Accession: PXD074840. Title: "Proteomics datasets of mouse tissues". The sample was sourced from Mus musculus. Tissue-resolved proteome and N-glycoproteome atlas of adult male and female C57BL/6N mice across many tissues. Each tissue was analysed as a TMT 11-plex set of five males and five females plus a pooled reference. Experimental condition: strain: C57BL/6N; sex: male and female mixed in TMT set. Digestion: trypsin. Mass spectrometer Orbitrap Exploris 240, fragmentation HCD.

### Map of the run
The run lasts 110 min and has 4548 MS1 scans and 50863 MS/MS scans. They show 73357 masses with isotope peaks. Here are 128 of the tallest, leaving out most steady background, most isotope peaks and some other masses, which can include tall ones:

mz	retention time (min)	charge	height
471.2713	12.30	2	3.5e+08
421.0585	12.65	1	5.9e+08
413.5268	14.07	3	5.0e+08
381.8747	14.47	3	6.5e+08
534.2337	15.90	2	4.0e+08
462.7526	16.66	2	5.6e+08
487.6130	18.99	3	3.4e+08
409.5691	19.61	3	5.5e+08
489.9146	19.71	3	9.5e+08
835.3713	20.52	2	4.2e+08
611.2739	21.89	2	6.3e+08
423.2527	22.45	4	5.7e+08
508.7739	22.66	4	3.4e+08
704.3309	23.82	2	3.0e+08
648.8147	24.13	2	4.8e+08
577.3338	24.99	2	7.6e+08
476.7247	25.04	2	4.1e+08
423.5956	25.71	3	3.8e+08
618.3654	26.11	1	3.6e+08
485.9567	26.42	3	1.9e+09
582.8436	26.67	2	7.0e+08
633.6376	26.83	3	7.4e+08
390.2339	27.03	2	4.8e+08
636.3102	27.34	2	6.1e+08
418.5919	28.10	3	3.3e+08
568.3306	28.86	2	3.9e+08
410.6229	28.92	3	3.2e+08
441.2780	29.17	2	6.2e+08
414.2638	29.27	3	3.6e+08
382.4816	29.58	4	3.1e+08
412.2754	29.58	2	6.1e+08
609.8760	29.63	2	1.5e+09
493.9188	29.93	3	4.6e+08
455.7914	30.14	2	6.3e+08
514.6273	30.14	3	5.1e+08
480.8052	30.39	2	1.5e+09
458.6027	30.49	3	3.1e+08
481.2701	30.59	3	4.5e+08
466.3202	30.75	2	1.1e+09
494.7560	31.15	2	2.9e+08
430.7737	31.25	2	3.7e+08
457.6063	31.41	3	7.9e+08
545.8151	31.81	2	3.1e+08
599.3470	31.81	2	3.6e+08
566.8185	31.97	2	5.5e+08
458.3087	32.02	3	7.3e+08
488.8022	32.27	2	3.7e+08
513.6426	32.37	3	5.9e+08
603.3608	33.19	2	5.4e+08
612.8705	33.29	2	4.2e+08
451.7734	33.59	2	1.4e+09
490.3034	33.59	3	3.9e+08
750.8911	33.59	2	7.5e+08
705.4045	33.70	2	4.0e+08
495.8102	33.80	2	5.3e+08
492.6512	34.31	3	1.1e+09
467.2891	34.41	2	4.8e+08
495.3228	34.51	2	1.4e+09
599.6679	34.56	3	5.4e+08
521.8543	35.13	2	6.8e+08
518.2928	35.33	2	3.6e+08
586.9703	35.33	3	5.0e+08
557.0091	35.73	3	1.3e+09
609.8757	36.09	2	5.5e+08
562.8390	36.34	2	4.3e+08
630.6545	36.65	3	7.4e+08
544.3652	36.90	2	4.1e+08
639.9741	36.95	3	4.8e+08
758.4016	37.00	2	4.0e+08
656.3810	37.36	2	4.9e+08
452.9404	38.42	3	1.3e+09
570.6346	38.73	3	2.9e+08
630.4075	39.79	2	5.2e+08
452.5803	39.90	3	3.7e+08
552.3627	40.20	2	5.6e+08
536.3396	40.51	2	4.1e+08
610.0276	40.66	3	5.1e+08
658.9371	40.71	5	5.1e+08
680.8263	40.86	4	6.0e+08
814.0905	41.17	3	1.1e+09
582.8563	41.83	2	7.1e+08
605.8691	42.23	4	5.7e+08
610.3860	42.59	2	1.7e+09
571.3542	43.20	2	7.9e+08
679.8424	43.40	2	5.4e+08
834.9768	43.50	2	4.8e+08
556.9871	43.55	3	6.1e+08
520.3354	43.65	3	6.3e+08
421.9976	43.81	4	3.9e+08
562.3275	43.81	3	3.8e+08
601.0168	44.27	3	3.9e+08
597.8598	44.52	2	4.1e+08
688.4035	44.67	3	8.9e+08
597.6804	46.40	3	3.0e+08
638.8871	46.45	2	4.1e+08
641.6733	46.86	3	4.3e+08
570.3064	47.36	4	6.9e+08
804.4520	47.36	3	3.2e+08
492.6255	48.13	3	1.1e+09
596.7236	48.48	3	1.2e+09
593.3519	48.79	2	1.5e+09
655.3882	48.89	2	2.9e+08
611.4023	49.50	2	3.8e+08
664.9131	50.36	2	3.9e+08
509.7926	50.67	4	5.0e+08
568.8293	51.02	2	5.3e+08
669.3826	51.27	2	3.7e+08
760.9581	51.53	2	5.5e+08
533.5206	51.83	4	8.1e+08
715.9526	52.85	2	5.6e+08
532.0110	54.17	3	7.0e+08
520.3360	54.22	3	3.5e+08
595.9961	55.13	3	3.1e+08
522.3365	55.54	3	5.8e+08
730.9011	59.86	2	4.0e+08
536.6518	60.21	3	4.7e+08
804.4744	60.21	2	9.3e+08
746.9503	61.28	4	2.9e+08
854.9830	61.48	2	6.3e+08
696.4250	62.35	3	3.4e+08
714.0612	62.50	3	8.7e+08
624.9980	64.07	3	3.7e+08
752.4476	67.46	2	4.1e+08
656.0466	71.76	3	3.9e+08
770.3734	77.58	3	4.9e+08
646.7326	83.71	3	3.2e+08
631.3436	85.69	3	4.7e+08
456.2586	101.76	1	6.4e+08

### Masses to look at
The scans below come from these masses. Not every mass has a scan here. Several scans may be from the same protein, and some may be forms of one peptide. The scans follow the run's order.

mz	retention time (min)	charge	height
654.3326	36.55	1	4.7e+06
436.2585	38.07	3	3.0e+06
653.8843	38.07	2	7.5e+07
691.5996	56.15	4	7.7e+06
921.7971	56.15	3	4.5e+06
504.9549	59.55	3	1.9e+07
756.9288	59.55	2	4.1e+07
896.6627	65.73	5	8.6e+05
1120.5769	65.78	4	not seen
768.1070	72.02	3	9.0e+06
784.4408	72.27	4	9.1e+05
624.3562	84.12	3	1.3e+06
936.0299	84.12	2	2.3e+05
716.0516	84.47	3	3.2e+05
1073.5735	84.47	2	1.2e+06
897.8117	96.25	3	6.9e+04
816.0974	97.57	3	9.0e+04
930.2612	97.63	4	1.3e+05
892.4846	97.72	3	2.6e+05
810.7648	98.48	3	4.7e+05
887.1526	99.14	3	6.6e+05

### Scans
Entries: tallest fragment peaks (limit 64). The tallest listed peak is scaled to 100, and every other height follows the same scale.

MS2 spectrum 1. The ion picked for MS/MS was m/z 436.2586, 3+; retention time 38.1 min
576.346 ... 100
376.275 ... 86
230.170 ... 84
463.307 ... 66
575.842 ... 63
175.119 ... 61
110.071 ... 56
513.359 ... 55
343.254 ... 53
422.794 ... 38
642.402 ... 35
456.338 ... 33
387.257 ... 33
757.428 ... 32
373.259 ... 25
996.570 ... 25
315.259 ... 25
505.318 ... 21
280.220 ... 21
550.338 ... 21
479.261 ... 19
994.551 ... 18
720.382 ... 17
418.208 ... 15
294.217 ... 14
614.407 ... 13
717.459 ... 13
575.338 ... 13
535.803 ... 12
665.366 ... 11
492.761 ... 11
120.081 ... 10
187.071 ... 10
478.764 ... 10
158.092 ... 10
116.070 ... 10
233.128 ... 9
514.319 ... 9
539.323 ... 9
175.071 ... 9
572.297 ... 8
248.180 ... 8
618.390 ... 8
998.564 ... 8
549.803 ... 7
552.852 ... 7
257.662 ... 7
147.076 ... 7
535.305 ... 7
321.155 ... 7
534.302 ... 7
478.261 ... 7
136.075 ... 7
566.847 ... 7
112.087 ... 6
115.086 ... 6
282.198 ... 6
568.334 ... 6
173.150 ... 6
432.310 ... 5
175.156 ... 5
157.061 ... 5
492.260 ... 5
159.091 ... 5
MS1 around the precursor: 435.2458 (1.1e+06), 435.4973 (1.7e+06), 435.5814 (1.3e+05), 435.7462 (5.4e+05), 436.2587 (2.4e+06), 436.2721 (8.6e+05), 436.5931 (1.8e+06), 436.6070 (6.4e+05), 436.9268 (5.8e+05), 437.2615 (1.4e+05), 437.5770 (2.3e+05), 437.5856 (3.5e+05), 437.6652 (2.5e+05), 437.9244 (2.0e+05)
Matched peaks:
  230.170 intact tag
  315.259 a(1)
  343.254 b(1)
  376.275 y(1)
  456.338 b(2)
  463.307 y(2)
  513.359 b(3)
  550.338 y(3)
  614.407 a(4)
  642.402 b(4)
  665.366 y(4)
  757.428 b(5)
Assignment: [TMT6plex]-ILGEDSSK[TMT6plex]
P(correct): 0.99
Runners-up: none

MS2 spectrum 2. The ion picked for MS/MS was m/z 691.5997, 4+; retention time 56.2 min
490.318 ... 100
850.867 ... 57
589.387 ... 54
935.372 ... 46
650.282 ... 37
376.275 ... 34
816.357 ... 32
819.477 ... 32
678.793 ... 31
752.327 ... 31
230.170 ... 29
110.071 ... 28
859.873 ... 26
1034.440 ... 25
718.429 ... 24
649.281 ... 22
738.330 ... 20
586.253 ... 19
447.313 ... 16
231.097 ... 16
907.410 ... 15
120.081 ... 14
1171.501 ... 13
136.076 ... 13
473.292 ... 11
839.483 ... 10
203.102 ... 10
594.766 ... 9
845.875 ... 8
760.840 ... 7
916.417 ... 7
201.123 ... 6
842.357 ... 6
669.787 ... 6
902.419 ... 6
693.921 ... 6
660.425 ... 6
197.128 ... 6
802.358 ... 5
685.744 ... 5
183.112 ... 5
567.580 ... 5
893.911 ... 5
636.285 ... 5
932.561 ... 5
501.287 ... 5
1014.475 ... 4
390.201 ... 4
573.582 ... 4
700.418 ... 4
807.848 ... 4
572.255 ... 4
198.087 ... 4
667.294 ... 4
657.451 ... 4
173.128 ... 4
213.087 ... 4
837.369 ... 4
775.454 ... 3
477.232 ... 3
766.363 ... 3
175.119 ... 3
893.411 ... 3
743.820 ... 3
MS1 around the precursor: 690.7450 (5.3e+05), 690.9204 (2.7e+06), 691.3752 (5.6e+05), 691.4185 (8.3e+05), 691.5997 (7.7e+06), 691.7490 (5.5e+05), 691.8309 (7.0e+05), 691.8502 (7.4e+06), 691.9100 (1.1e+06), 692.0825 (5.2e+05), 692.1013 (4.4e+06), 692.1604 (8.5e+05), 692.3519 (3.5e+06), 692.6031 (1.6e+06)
Matched peaks:
  110.071 immonium H
  120.081 immonium F
  173.128 internal SL-CO
  183.112 internal SL-H2O
  201.123 internal SL
  203.102 internal TE-CO
  213.087 internal TE-H2O
  230.170 intact tag
  231.097 internal TE
  376.275 y(1)
  390.201 b(1)
  473.292 y(2)-NH3
  477.232 b(2)
  490.318 y(2)
  586.253 b(10)^2
  589.387 y(3)
  649.281 b(4)
  650.282 b(11)^2
  669.787 b(12)-H2O^2
  678.793 b(12)^2
  700.418 y(4)-H2O
  718.429 y(4)
  743.820 b(13)-NH3^2
  752.327 b(13)^2
  807.848 b(14)-NH3^2
  816.357 b(14)^2
  819.477 y(5)
  850.867 b(15)-H2O^2
  859.873 b(15)^2
  907.410 b(16)-H2O^2
  916.417 b(16)^2
  932.561 y(6)
  935.372 b(8)
  1014.475 b(18)-H2O^2
  1034.440 b(9)
  1171.501 b(10)
Assignment: [TMT6plex]-C[Carbamidomethyl]SGN[Deamidated]GGGDVHQGFQSLLTEVNK[TMT6plex]
P(correct): 0.98
Runners-up: none

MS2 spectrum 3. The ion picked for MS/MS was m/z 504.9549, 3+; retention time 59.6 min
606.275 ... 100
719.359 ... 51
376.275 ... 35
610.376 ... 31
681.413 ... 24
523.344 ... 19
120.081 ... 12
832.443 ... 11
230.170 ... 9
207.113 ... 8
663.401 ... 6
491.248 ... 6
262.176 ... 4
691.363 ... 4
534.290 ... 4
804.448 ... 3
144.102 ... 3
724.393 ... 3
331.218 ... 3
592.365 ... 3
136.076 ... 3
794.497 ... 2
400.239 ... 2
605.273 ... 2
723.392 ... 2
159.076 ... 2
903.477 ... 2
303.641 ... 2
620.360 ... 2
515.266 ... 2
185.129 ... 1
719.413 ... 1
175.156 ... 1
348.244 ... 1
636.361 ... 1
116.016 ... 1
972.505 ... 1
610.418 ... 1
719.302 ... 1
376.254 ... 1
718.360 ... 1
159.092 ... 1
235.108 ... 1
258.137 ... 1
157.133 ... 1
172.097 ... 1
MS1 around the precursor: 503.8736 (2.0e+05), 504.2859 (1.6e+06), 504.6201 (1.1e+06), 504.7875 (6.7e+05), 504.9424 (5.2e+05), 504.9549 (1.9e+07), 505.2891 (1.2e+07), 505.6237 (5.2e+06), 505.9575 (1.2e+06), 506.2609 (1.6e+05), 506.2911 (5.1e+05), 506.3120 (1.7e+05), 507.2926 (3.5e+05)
Matched peaks:
  120.081 immonium F
  157.133 internal LA-CO
  159.076 internal AS
  185.129 internal LA
  207.113 internal SF-CO
  230.170 intact tag
  235.108 internal SF
  262.176 y(2)^2
  331.218 b(1)
  376.275 y(1)
  491.248 b(2)
  523.344 y(2)
  592.365 y(3)-H2O
  606.275 b(3)
  610.376 y(3)
  663.401 y(4)-H2O
  681.413 y(4)
  691.363 a(4)
  719.359 b(4)
  794.497 y(5)
  804.448 a(5)
  832.443 b(5)
  903.477 b(6)
  972.505 b(7)-H2O
Assignment: [TMT6plex]-TC[Carbamidomethyl]DLLASFK[TMT6plex]
P(correct): 0.99
Runners-up: none

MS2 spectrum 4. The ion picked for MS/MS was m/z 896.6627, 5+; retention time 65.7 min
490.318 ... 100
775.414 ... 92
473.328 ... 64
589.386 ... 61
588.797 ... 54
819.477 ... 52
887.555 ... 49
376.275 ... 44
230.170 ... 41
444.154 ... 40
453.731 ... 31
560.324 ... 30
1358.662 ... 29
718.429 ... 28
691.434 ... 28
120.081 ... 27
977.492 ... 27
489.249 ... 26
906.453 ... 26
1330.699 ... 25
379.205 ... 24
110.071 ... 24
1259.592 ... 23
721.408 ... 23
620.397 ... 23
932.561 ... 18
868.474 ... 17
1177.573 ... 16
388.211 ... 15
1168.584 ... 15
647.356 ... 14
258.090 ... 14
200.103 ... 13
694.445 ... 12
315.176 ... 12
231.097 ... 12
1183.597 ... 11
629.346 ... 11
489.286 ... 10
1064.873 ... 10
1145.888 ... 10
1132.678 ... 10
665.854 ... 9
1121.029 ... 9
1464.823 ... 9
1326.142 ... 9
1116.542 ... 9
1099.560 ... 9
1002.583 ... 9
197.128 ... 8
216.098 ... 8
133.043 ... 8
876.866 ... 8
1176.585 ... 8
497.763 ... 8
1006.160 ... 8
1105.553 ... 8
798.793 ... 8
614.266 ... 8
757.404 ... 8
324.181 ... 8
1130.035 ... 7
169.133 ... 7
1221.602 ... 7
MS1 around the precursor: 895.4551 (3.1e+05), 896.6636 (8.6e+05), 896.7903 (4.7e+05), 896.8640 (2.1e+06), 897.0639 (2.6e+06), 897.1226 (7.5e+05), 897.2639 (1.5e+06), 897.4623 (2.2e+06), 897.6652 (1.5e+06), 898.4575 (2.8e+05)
Relative to scan 2, the neutral mass is about 1715.91 Da heavier. The peaks in common include scan 2's y(1), y(2), y(3), y(4), y(5) and y(6).
Matched peaks:
  110.071 immonium H
  120.081 immonium F
  133.043 immonium C(cam)
  200.103 internal AQ
  216.098 internal SQ
  230.170 intact tag
  231.097 internal TE
  376.275 y(1)
  489.286 b(3)
  490.318 y(2)
  560.324 b(4)
  589.386 y(3)
  629.346 b(5)-H2O
  647.356 b(5)
  718.429 y(4)
  757.404 b(6)-H2O
  775.414 b(6)
  819.477 y(5)
  906.453 b(7)
  932.561 y(6)
  977.492 b(8)
  1105.553 b(9)
  1116.542 b(29)^3
  1132.678 y(8)
  1176.585 b(10)
  1326.142 b(23)^2
  1464.823 y(11)
Assignment: [TMT6plex]-GTTASQMAQALALDK[TMT6plex]C[Carbamidomethyl]SGN[Deamidated]GGGDVHQGFQSLLTEVNK[TMT6plex]
P(correct): 0.70
Runners-up: none

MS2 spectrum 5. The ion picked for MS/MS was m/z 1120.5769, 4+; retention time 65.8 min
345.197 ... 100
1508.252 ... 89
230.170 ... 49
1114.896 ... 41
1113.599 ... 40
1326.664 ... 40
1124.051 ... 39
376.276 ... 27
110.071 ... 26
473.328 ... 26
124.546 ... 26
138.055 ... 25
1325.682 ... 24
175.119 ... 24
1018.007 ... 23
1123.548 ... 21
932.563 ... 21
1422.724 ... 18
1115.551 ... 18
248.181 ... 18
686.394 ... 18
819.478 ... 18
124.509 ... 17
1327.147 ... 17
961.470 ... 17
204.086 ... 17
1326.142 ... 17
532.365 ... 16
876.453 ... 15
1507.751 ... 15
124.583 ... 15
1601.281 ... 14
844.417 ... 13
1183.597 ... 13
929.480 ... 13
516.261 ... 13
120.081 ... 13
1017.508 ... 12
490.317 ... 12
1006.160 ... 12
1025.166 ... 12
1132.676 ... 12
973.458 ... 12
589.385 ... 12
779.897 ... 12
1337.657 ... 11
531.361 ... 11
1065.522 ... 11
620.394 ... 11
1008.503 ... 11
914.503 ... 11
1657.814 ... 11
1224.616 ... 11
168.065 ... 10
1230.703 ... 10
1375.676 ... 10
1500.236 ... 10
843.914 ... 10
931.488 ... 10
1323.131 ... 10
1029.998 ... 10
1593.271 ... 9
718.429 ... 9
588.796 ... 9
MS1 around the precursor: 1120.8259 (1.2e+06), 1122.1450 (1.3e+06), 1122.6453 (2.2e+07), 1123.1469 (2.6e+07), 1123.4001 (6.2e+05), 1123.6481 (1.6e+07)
Against scan 2, the neutral mass is about 1715.91 Da heavier. The peaks in common include that scan's y(1), y(2), y(3), y(4), y(5) and y(6).
Matched peaks:
  110.071 immonium H
  120.081 immonium F
  230.170 intact tag
  376.276 y(1)
  490.317 y(2)
  589.385 y(3)
  718.429 y(4)
  819.478 y(5)
  932.563 y(6)
  1132.676 y(8)
  1326.142 b(23)^2
  1375.676 b(24)^2
  1601.281 b(28)-H2O^2
Assignment: [TMT6plex]-GTTASQMAQALALDK[TMT6plex]C[Carbamidomethyl]SGN[Deamidated]GGGDVHQGFQSLLTEVNK[TMT6plex]
P(correct): 0.70
Runners-up: none

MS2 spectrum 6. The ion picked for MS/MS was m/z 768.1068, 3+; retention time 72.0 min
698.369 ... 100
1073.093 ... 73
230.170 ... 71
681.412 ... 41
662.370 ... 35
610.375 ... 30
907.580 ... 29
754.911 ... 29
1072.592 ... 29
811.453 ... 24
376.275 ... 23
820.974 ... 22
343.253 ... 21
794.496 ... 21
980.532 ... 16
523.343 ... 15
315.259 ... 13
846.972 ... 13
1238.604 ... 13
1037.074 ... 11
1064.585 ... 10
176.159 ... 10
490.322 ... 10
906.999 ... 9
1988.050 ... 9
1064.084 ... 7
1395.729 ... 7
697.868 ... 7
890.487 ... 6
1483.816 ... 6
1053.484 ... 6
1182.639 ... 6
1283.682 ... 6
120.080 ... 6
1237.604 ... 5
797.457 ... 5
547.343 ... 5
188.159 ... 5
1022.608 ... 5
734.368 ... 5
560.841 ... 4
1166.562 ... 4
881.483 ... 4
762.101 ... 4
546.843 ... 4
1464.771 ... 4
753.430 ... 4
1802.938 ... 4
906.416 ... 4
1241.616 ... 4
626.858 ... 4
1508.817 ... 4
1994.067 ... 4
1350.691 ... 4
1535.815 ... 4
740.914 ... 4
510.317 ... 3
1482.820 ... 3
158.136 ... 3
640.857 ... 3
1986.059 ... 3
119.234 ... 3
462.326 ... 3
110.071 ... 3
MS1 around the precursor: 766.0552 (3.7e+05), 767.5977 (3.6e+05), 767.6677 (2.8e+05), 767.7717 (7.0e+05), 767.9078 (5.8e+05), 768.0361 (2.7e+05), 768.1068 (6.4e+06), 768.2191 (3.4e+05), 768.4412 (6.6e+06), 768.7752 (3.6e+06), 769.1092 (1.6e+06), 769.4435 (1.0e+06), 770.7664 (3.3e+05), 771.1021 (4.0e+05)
Compared with scan 3, this peptide measures about 789.46 Da heavier. Shared peaks include scan 3's y(1), y(2), y(3), y(4) and y(5). Shifted by that mass: scan 3's b(3) to 1395.729 (b(8) here), b(4) to 1508.817 (b(9) here).
Matched peaks:
  120.080 immonium F
  230.170 intact tag
  315.259 a(1)
  343.253 b(1)
  376.275 y(1)
  462.326 a(2)
  490.322 b(2)
  510.317 b(5)^2
  523.343 y(2)
  547.343 b(3)
  560.841 b(6)^2
  610.375 y(3)
  640.857 b(7)^2
  662.370 b(4)
  681.412 y(4)
  698.369 b(8)^2
  734.368 internal DK[TMT6plex]TC[Carbamidomethyl]
  754.911 b(9)^2
  762.101 precursor-H2O^3
  794.496 y(5)
  811.453 b(10)^2
  820.974 y(10)^2
  846.972 b(11)^2
  881.483 b(12)-H2O^2
  890.487 b(12)^2
  906.999 y(12)^2
  907.580 y(6)
  980.532 y(13)^2
  1022.608 y(7)
  1182.639 y(8)
  1283.682 y(9)
  1395.729 b(8)
  1508.817 b(9)
Assignment: [TMT6plex]-LFGDK[TMT6plex]TC[Carbamidomethyl]DLLASFK[TMT6plex]
P(correct): 0.99
Runners-up: none

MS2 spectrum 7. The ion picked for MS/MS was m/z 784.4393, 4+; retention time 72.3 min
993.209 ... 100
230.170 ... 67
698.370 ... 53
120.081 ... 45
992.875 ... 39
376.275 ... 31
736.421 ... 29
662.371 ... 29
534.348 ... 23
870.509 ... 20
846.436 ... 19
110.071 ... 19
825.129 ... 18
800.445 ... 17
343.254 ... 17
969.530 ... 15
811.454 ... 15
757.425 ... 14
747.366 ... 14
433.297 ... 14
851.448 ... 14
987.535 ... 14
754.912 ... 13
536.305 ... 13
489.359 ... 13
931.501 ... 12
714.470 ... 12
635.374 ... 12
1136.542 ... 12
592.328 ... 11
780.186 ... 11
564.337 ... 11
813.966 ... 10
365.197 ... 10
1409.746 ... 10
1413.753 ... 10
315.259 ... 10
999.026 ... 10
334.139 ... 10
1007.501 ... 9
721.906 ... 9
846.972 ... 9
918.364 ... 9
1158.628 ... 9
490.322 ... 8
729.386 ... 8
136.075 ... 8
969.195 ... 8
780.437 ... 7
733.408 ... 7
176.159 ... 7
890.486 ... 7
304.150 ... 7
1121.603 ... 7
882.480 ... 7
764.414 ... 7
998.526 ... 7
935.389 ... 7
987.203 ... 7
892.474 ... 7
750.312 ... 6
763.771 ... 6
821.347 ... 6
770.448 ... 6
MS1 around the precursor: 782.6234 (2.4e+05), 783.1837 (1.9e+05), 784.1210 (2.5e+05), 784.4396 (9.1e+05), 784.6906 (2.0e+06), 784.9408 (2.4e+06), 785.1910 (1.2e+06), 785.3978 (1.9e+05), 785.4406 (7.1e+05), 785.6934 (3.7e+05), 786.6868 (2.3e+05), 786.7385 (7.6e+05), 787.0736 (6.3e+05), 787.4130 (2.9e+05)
Relative to scan 6, the neutral mass is about 832.43 Da heavier. Recurring here: scan 6's b(2), b(4), b(8)^2, b(9)^2, b(10)^2, b(11)^2, b(12)^2 and y(1).
Matched peaks:
  120.081 immonium F
  230.170 intact tag
  315.259 a(1)
  343.254 b(1)
  376.275 y(1)
  489.359 y(2)
  490.322 b(2)
  662.371 b(4)
  698.370 b(8)^2
  721.906 y(8)^2
  736.421 y(4)
  754.912 b(9)^2
  757.425 y(9)^2
  780.186 precursor-NH3^4
  780.437 precursor-NH3^4 isotope
  800.445 b(15)^3
  811.454 b(10)^2
  813.966 y(10)^2
  825.129 y(15)^3
  846.972 b(11)^2
  851.448 y(5)
  870.509 y(11)^2
  882.480 y(17)^3
  890.486 b(12)^2
  931.501 y(18)^3
  999.026 y(13)-H2O^2
Assignment: [TMT6plex]-LFGDK[TMT6plex]TC[Carbamidomethyl]DLLASFK[TMT6plex]DSC[Carbamidomethyl]LK[TMT6plex]
P(correct): 0.99
Runners-up: none

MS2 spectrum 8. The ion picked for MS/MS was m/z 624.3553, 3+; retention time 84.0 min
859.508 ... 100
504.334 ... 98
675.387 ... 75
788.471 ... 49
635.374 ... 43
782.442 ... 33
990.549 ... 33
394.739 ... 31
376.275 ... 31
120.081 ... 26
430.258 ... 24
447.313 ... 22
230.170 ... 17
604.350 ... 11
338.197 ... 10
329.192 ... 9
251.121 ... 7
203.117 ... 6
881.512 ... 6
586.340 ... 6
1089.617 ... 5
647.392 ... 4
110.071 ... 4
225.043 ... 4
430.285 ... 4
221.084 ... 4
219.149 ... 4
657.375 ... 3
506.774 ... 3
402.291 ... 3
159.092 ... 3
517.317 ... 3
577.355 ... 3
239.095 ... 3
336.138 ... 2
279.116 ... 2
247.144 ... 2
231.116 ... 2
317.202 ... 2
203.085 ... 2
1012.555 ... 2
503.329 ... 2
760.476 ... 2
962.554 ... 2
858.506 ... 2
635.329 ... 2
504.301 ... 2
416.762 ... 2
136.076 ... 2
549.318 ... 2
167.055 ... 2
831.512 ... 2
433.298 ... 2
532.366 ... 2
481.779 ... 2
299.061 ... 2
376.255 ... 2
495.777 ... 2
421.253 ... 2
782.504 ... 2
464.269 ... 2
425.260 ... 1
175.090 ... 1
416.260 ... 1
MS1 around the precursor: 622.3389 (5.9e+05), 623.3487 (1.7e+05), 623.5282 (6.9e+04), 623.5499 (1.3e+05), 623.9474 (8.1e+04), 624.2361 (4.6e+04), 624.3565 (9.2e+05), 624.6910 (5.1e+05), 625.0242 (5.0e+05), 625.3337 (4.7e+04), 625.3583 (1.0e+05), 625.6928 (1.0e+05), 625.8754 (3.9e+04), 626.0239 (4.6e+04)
Matched peaks:
  120.081 immonium F
  175.090 internal AM-CO
  203.085 internal AM
  219.149 internal VF-CO
  230.170 intact tag
  231.116 internal MV
  247.144 internal VF
  251.121 internal FM-CO
  279.116 internal FM
  317.202 b(1)
  336.138 internal FMG
  376.275 y(1)
  402.291 a(2)
  430.285 b(2)
  447.313 y(2)
  504.334 y(3)
  506.774 y(7)^2
  517.317 b(3)
  586.340 b(4)-H2O
  604.350 b(4)
  635.374 y(4)
  647.392 a(5)
  657.375 b(5)-H2O
  675.387 b(5)
  760.476 a(6)
  782.442 y(5)
  788.471 b(6)
  831.512 a(7)
  859.508 b(7)
  881.512 y(6)
  962.554 a(8)
  990.549 b(8)
  1012.555 y(7)
  1089.617 b(9)
Assignment: [TMT6plex]-SISSALAMVFMGAK[TMT6plex]
P(correct): 0.99
Runners-up: none

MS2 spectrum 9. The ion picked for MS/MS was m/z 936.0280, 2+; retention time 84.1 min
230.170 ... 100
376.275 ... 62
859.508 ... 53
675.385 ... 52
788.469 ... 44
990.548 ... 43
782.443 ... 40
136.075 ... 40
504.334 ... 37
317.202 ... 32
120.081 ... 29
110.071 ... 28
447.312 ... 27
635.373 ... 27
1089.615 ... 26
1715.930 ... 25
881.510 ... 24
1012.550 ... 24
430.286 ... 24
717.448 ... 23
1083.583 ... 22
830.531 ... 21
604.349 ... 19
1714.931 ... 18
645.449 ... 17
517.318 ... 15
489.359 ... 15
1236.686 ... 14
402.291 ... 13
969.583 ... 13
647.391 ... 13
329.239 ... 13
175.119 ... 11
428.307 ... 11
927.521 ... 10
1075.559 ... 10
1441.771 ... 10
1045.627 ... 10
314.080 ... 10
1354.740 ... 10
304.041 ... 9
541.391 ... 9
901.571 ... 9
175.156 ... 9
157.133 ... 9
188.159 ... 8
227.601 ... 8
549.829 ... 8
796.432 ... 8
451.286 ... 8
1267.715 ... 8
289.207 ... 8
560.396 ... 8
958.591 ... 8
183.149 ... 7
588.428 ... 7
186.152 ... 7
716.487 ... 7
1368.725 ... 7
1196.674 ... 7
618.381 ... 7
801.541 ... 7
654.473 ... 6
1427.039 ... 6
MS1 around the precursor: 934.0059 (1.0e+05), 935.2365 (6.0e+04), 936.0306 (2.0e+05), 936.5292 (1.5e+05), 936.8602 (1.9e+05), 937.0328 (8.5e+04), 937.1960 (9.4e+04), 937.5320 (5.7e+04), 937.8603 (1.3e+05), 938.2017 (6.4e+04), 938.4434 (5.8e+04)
Same neutral mass as scan 8, at another charge and at about the same time. Recurring here: scan 8's b(9), y(1), y(2), y(3), y(4), y(5), y(6) and y(7).
Matched peaks:
  120.081 immonium F
  230.170 intact tag
  289.207 a(1)
  317.202 b(1)
  376.275 y(1)
  402.291 a(2)
  430.286 b(2)
  447.312 y(2)
  504.334 y(3)
  517.318 b(3)
  604.349 b(4)
  635.373 y(4)
  647.391 a(5)
  675.385 b(5)
  782.443 y(5)
  788.469 b(6)
  859.508 b(7)
  881.510 y(6)
  927.521 precursor-NH3^2
  990.548 b(8)
  1012.550 y(7)
  1083.583 y(8)
  1089.615 b(9)
  1196.674 y(9)
  1236.686 b(10)
  1267.715 y(10)
  1354.740 y(11)
  1441.771 y(12)
Assignment: [TMT6plex]-SISSALAMVFMGAK[TMT6plex]
P(correct): 0.99
Runners-up: none

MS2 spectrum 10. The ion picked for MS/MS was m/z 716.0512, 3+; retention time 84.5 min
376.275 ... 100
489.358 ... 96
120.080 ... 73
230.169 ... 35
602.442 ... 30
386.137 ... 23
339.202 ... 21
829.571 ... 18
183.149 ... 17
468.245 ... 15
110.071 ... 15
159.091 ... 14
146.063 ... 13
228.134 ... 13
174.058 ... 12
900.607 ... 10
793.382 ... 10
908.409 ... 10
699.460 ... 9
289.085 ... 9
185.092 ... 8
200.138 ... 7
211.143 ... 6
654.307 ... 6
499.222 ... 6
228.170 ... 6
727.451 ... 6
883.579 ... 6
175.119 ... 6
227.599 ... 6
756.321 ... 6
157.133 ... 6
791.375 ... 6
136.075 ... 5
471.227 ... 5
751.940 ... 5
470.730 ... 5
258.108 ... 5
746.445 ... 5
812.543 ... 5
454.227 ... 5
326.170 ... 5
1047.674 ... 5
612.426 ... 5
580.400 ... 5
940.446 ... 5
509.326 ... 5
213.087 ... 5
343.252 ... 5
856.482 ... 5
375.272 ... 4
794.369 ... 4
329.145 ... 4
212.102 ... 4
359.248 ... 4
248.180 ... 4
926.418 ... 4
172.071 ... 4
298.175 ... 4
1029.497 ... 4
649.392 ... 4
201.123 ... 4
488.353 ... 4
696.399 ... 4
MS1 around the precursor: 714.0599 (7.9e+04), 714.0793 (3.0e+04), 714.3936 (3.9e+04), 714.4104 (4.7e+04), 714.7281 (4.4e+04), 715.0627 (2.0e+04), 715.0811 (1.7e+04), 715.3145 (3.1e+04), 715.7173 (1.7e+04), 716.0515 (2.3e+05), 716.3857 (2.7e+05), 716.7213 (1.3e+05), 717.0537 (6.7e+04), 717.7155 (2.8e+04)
Matched peaks:
  120.080 immonium F
  146.063 a(1)
  172.071 internal NG
  174.058 b(1)
  183.149 internal PL-CO
  185.092 internal DP-CO
  200.138 internal LN-CO
  211.143 internal PL
  213.087 internal DP
  228.134 internal LN
  230.169 intact tag
  258.108 internal QE
  289.085 b(2)
  326.170 internal DPL
  329.145 internal QEA
  339.202 internal PLQ
  359.248 y(1)-NH3
  376.275 y(1)
  386.137 b(3)
  454.227 internal DPLQ
  468.245 internal PLQE
  471.227 a(4)
  489.358 y(2)
  499.222 b(4)
  602.442 y(3)
  699.460 y(4)-NH3
  756.321 b(6)
  812.543 y(5)-NH3
  829.571 y(5)
  883.579 y(6)-NH3
  900.607 y(6)
  1047.674 y(7)
Assignment: [Acetyl]-MDPLQEANGTFALNLLK[TMT6plex]
P(correct): 0.99
Runners-up: none

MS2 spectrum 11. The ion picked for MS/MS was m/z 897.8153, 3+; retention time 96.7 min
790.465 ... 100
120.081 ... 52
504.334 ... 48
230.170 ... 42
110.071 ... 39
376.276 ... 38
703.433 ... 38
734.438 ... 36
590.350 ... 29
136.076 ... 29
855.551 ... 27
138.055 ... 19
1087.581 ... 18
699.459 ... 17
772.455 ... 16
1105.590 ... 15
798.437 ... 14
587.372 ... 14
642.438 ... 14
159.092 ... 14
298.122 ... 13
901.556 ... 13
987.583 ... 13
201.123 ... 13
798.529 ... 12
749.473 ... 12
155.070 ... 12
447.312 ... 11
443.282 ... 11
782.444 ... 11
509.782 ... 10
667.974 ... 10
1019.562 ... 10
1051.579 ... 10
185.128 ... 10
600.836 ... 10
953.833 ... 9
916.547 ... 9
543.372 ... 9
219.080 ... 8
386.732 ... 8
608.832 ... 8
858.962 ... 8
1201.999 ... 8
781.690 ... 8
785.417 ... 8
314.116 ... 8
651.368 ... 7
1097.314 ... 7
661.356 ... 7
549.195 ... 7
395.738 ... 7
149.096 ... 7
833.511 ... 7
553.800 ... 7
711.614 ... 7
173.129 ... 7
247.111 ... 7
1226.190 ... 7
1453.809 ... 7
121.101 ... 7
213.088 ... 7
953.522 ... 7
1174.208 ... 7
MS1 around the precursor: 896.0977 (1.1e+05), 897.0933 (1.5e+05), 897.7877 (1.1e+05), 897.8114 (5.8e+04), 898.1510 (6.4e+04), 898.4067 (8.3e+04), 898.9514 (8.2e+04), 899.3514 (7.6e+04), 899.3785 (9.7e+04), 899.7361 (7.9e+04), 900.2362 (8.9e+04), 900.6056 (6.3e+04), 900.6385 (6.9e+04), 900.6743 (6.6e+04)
Compared with scan 8, the neutral mass is about 820.38 Da heavier. Recurring here: that scan's y(1), y(2) and y(3).
Matched peaks:
  120.081 immonium F
  173.129 internal LS-CO
  185.128 internal AL
  201.123 internal LS
  219.080 internal MS
  230.170 intact tag
  247.111 internal M[Oxidation]V
  376.276 y(1)
  443.282 b(2)
  447.312 y(2)
  504.334 y(3)
  587.372 y(4)-CH4SO
  590.350 b(3)
  651.368 y(4)
  703.433 b(4)
  734.438 y(5)-CH4SO
  772.455 b(5)-H2O
  785.417 y(13)-NH3^2
  790.465 b(5)
  798.437 y(5)
  833.511 y(6)-CH4SO
  1051.579 y(8)-CH4SO
  1087.581 b(8)-H2O
  1105.590 b(8)
Assignment: [TMT6plex]-NVFLSPMSISSALAM[Oxidation]VFM[Oxidation]GAK[TMT6plex]
P(correct): 0.99
Runners-up: none

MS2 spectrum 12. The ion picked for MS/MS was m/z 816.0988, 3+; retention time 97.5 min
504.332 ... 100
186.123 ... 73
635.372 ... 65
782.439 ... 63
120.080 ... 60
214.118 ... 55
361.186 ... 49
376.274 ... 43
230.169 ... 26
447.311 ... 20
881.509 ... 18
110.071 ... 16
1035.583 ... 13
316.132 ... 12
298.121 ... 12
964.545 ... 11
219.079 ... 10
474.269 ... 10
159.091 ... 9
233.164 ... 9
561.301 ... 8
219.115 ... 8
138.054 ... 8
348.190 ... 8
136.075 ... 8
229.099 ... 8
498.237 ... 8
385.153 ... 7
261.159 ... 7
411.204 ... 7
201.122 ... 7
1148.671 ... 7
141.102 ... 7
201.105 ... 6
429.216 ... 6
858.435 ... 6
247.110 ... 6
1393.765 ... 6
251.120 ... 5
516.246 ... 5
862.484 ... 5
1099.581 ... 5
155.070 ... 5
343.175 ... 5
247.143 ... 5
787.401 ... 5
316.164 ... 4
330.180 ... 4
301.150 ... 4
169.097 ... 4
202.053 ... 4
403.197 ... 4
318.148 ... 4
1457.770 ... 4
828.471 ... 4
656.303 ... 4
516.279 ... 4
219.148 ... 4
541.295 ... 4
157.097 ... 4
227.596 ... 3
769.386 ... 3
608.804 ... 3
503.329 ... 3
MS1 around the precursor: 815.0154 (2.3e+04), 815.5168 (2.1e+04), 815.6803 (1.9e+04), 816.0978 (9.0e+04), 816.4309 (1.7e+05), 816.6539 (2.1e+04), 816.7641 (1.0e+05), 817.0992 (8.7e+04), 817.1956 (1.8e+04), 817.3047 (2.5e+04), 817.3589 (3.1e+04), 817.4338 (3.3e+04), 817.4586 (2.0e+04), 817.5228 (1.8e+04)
Compared with scan 11, this peptide measures about 245.15 Da lighter. The peaks in common include that scan's y(1), y(2) and y(3).
Matched peaks:
  120.080 immonium F
  186.123 a(2)
  201.105 internal PM-CO
  201.122 internal LS
  214.118 b(2)
  219.079 internal MS
  219.115 internal M[Oxidation]V-CO
  219.148 internal VF-CO
  229.099 internal PM
  230.169 intact tag
  233.164 internal FL-CO
  247.110 internal M[Oxidation]V
  247.143 internal VF
  261.159 internal FL
  298.121 internal SPM-H2O
  316.132 internal SPM
  318.148 internal AM[Oxidation]V
  330.180 internal FLS-H2O
  343.175 b(3)-H2O
  348.190 internal FLS
  361.186 b(3)
  376.274 y(1)
  403.197 internal ALAM[Oxidation]
  429.216 internal LSPM
  447.311 y(2)
  474.269 b(4)
  504.332 y(3)
  516.246 internal PMSIS
  561.301 b(5)
  635.372 y(4)
  782.439 y(5)
  881.509 y(6)
  964.545 y(7)-CH4SO
  1035.583 y(8)-CH4SO
  1099.581 y(8)
  1148.671 y(9)-CH4SO
  1393.765 y(12)-CH4SO
  1457.770 y(12)
Assignment: NVFLSPMSISSALAM[Oxidation]VFMGAK[TMT6plex]
P(correct): 0.95
Runners-up: none

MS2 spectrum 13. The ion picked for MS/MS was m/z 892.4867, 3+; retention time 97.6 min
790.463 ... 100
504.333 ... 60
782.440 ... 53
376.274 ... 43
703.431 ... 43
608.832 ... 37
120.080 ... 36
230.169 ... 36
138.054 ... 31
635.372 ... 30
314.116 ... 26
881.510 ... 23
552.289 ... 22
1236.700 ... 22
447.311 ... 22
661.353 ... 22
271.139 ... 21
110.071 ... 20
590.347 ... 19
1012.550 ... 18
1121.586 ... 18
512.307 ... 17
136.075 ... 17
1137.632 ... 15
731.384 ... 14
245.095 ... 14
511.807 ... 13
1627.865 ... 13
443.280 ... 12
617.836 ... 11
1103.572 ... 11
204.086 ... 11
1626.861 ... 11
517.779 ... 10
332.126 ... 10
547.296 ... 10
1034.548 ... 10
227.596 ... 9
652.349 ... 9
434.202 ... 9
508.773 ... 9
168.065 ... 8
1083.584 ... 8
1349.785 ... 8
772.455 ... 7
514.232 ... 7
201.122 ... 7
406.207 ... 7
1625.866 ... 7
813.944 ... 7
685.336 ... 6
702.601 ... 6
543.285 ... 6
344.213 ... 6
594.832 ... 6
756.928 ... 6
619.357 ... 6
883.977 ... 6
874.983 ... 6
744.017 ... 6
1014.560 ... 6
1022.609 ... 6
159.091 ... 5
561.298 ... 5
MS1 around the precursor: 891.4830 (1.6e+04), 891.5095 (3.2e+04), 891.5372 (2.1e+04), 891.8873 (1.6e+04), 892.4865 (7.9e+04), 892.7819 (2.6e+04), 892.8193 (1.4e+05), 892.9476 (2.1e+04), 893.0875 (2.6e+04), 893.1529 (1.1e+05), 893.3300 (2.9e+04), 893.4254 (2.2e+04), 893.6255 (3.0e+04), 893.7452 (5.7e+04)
Against scan 11, the neutral mass is about 15.99 Da lighter. Shared peaks include scan 11's b(2), b(3), b(4), b(5), y(1), y(2) and y(3). Shifted by that mass: that scan's y(4) to 635.372, y(5) to 782.440.
Matched peaks:
  120.080 immonium F
  201.122 internal LS
  230.169 intact tag
  245.095 internal PM[Oxidation]
  314.116 internal SPM[Oxidation]-H2O
  332.126 internal SPM[Oxidation]
  344.213 b(1)
  376.274 y(1)
  443.280 b(2)
  447.311 y(2)
  504.333 y(3)
  590.347 b(3)
  635.372 y(4)
  703.431 b(4)
  772.455 b(5)-H2O
  782.440 y(5)
  790.463 b(5)
  881.510 y(6)
  1012.550 y(7)
  1034.548 b(7)
  1083.584 y(8)
  1103.572 b(8)-H2O
  1121.586 b(8)
Assignment: [TMT6plex]-NVFLSPM[Oxidation]SISSALAMVFMGAK[TMT6plex]
P(correct): 0.99
Runners-up: none

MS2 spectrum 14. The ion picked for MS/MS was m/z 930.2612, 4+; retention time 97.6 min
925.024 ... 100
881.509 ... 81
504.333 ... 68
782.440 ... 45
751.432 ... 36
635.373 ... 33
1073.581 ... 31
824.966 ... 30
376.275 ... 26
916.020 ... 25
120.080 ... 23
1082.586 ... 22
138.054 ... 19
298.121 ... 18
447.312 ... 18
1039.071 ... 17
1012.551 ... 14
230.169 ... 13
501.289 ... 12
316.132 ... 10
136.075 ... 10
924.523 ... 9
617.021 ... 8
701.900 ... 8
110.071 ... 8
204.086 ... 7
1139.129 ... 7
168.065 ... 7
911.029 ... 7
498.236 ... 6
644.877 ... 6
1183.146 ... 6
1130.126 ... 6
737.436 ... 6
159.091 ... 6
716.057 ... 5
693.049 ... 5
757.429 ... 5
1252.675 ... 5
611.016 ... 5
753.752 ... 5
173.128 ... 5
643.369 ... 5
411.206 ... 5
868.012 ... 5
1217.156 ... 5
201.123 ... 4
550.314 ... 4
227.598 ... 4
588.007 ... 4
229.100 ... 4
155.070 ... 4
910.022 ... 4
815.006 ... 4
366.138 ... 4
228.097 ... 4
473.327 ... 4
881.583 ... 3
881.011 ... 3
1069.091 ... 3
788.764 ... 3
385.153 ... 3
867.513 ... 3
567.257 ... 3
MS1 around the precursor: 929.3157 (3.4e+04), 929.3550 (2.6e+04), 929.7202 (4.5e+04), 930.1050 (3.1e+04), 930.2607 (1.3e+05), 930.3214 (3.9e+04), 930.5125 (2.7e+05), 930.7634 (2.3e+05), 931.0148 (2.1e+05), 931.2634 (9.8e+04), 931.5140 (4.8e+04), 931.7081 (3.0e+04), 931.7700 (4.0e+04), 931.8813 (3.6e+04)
Compared with scan 8, this peptide measures about 1846.97 Da heavier. Shared peaks include that scan's y(1), y(2), y(3), y(4), y(5), y(6) and y(7).
Matched peaks:
  120.080 immonium F
  173.128 internal LS-CO
  201.123 internal LS
  229.100 internal PM
  230.169 intact tag
  298.121 internal SPM-H2O
  316.132 internal SPM
  376.275 y(1)
  447.312 y(2)
  504.333 y(3)
  635.373 y(4)
  644.877 b(8)^2
  701.900 b(9)^2
  751.432 b(10)^2
  757.429 b(5)
  782.440 y(5)
  824.966 b(11)^2
  881.509 y(6)
  916.020 b(13)-H2O^2
  925.024 b(13)^2
  1012.551 y(7)
  1039.071 b(15)^2
  1073.581 b(16)-H2O^2
  1082.586 b(16)^2
  1130.126 b(17)-H2O^2
  1139.129 b(17)^2
  1217.156 b(19)-H2O^2
  1252.675 b(20)-H2O^2
Assignment: [TMT6plex]-ILGEDSSK[TMT6plex]NVFLSPMSISSALAMVFMGAK[TMT6plex]
P(correct): 0.99
Runners-up: none

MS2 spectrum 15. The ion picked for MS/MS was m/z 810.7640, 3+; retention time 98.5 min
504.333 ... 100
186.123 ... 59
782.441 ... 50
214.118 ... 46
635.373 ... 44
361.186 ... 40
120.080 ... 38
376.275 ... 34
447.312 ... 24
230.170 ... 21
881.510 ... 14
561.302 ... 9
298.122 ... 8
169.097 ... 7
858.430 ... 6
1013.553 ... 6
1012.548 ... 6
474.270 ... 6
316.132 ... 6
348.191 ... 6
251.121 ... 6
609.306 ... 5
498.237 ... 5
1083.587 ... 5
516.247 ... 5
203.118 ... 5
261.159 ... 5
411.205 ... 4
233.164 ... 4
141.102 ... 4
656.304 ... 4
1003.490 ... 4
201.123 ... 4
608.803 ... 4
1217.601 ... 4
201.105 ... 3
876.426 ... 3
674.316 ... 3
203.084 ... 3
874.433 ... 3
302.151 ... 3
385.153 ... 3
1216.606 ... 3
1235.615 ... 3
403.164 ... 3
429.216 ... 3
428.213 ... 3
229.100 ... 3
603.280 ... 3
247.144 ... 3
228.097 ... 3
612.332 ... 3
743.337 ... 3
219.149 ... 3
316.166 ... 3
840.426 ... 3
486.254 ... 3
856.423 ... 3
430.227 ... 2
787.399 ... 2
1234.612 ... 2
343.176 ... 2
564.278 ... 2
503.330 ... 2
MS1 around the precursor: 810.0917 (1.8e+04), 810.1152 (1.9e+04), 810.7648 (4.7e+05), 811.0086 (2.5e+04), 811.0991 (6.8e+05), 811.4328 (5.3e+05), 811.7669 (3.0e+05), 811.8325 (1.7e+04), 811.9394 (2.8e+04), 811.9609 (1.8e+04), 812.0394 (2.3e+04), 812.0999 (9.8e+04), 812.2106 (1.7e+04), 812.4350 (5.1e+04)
Against scan 12, this peptide measures about 16.00 Da lighter. Shared peaks include that scan's b(4), b(5), y(1), y(2), y(3), y(4), y(5) and y(6). Shifted by that mass: that scan's y(8) to 1083.587.
Matched peaks:
  120.080 immonium F
  186.123 a(2)
  201.105 internal PM-CO
  201.123 internal LS
  203.084 internal AM
  214.118 b(2)
  219.149 internal VF-CO
  229.100 internal PM
  230.170 intact tag
  233.164 internal FL-CO
  247.144 internal VF
  261.159 internal FL
  298.122 internal SPM-H2O
  302.151 internal AMV
  316.132 internal SPM
  316.166 internal LAM
  343.176 b(3)-H2O
  348.191 internal FLS
  361.186 b(3)
  376.275 y(1)
  403.164 internal SPMS
  429.216 internal LSPM
  447.312 y(2)
  474.270 b(4)
  504.333 y(3)
  516.247 internal PMSIS
  561.302 b(5)
  603.280 internal PMSISS
  635.373 y(4)
  782.441 y(5)
  876.426 b(8)
  881.510 y(6)
  1012.548 y(7)
  1013.553 y(7) isotope
  1083.587 y(8)
  1216.606 b(12)-H2O
  1217.601 b(12)-H2O isotope
  1234.612 b(12)
  1235.615 b(12) isotope
Assignment: NVFLSPMSISSALAMVFMGAK[TMT6plex]
P(correct): 0.99
Runners-up: none

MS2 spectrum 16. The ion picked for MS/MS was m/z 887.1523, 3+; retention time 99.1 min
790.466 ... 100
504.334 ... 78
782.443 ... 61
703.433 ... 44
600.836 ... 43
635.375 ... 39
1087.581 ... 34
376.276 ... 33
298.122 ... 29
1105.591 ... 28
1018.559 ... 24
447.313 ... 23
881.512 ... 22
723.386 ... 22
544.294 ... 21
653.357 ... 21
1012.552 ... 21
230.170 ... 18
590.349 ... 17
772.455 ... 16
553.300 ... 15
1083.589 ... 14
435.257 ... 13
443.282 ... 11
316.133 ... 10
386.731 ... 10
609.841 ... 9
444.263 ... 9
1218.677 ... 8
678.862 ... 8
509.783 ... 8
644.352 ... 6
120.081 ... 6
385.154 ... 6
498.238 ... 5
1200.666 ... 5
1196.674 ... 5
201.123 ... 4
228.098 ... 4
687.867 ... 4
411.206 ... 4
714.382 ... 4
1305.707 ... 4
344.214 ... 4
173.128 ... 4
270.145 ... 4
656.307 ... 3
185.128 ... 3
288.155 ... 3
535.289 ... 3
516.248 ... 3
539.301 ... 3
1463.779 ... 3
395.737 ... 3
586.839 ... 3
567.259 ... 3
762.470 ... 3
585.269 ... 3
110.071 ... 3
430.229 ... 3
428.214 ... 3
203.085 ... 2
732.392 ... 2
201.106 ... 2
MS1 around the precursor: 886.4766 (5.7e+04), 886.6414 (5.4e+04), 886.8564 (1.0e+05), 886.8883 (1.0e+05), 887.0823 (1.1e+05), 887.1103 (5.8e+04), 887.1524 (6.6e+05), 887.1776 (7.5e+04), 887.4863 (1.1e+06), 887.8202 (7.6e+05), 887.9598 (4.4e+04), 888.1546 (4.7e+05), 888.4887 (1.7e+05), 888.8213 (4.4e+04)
Relative to scan 15, this peptide measures about 229.16 Da heavier. Recurring here: scan 15's y(1), y(2), y(3), y(4), y(5), y(6), y(7) and y(8). Shifted by that mass: scan 15's b(2) to 443.282, b(3) to 590.349, b(4) to 703.433, b(5) to 790.466, b(8) to 1105.591.
Matched peaks:
  120.081 immonium F
  173.128 internal LS-CO
  185.128 internal AL
  201.123 internal LS
  203.085 internal AM
  230.170 intact tag
  270.145 internal SIS-H2O
  288.155 internal SIS
  298.122 internal SPM-H2O
  316.133 internal SPM
  344.214 b(1)
  376.276 y(1)
  443.282 b(2)
  447.313 y(2)
  504.334 y(3)
  516.248 internal PMSIS
  590.349 b(3)
  635.375 y(4)
  703.433 b(4)
  762.470 a(5)
  772.455 b(5)-H2O
  782.443 y(5)
  790.466 b(5)
  881.512 y(6)
  1012.552 y(7)
  1018.559 b(7)
  1083.589 y(8)
  1087.581 b(8)-H2O
  1105.591 b(8)
  1196.674 y(9)
  1200.666 b(9)-H2O
  1218.677 b(9)
  1305.707 b(10)
  1463.779 b(12)
Assignment: [TMT6plex]-NVFLSPMSISSALAMVFMGAK[TMT6plex]
P(correct): 0.99
Runners-up: none

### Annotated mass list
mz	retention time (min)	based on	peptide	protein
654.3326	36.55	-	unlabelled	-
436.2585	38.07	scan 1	[TMT6plex]-ILGEDSSK[TMT6plex]	Serpinb6
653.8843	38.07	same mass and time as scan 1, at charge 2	[TMT6plex]-ILGEDSSK[TMT6plex]	Serpinb6
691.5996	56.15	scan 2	[TMT6plex]-C[Carbamidomethyl]SGN[Deamidated]GGGDVHQGFQSLLTEVNK[TMT6plex]	Serpinb6
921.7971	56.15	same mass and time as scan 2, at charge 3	[TMT6plex]-C[Carbamidomethyl]SGN[Deamidated]GGGDVHQGFQSLLTEVNK[TMT6plex]	Serpinb6
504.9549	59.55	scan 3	[TMT6plex]-TC[Carbamidomethyl]DLLASFK[TMT6plex]	Serpinb6
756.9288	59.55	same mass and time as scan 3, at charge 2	[TMT6plex]-TC[Carbamidomethyl]DLLASFK[TMT6plex]	Serpinb6
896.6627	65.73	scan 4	[TMT6plex]-GTTASQMAQALALDK[TMT6plex]C[Carbamidomethyl]SGN[Deamidated]GGGDVHQGFQSLLTEVNK[TMT6plex] (uncertain)	Serpinb6, if the peptide is right
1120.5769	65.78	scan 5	[TMT6plex]-GTTASQMAQALALDK[TMT6plex]C[Carbamidomethyl]SGN[Deamidated]GGGDVHQGFQSLLTEVNK[TMT6plex] (uncertain)	Serpinb6, if the peptide is right
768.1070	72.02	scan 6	[TMT6plex]-LFGDK[TMT6plex]TC[Carbamidomethyl]DLLASFK[TMT6plex]	Serpinb6
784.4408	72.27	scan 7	[TMT6plex]-LFGDK[TMT6plex]TC[Carbamidomethyl]DLLASFK[TMT6plex]DSC[Carbamidomethyl]LK[TMT6plex]	Serpinb6
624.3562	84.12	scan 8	[TMT6plex]-SISSALAMVFMGAK[TMT6plex]	Serpinb6
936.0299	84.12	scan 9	[TMT6plex]-SISSALAMVFMGAK[TMT6plex]	Serpinb6
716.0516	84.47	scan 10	[Acetyl]-MDPLQEANGTFALNLLK[TMT6plex]	Serpinb6
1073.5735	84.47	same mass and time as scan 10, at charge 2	[Acetyl]-MDPLQEANGTFALNLLK[TMT6plex]	Serpinb6
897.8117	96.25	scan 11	[TMT6plex]-NVFLSPMSISSALAM[Oxidation]VFM[Oxidation]GAK[TMT6plex]	Serpinb6
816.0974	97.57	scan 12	NVFLSPMSISSALAM[Oxidation]VFMGAK[TMT6plex]	Serpinb6
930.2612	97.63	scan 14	[TMT6plex]-ILGEDSSK[TMT6plex]NVFLSPMSISSALAMVFMGAK[TMT6plex]	Serpinb6
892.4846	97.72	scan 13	[TMT6plex]-NVFLSPM[Oxidation]SISSALAMVFMGAK[TMT6plex]	Serpinb6
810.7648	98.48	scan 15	NVFLSPMSISSALAMVFMGAK[TMT6plex]	Serpinb6
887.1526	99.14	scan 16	[TMT6plex]-NVFLSPMSISSALAMVFMGAK[TMT6plex]	Serpinb6

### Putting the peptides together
- Scans 1, 2, 3, 6, 7, 8, 9, 10, 11, 12, 13, 14, 15 and 16: 9 peptides of Serpin B6 (Serpinb6, Q60854). These scans cover residues 1-46, 62-83 and 96-114 of its 378 residues. Scans 4 and 5 may belong here too.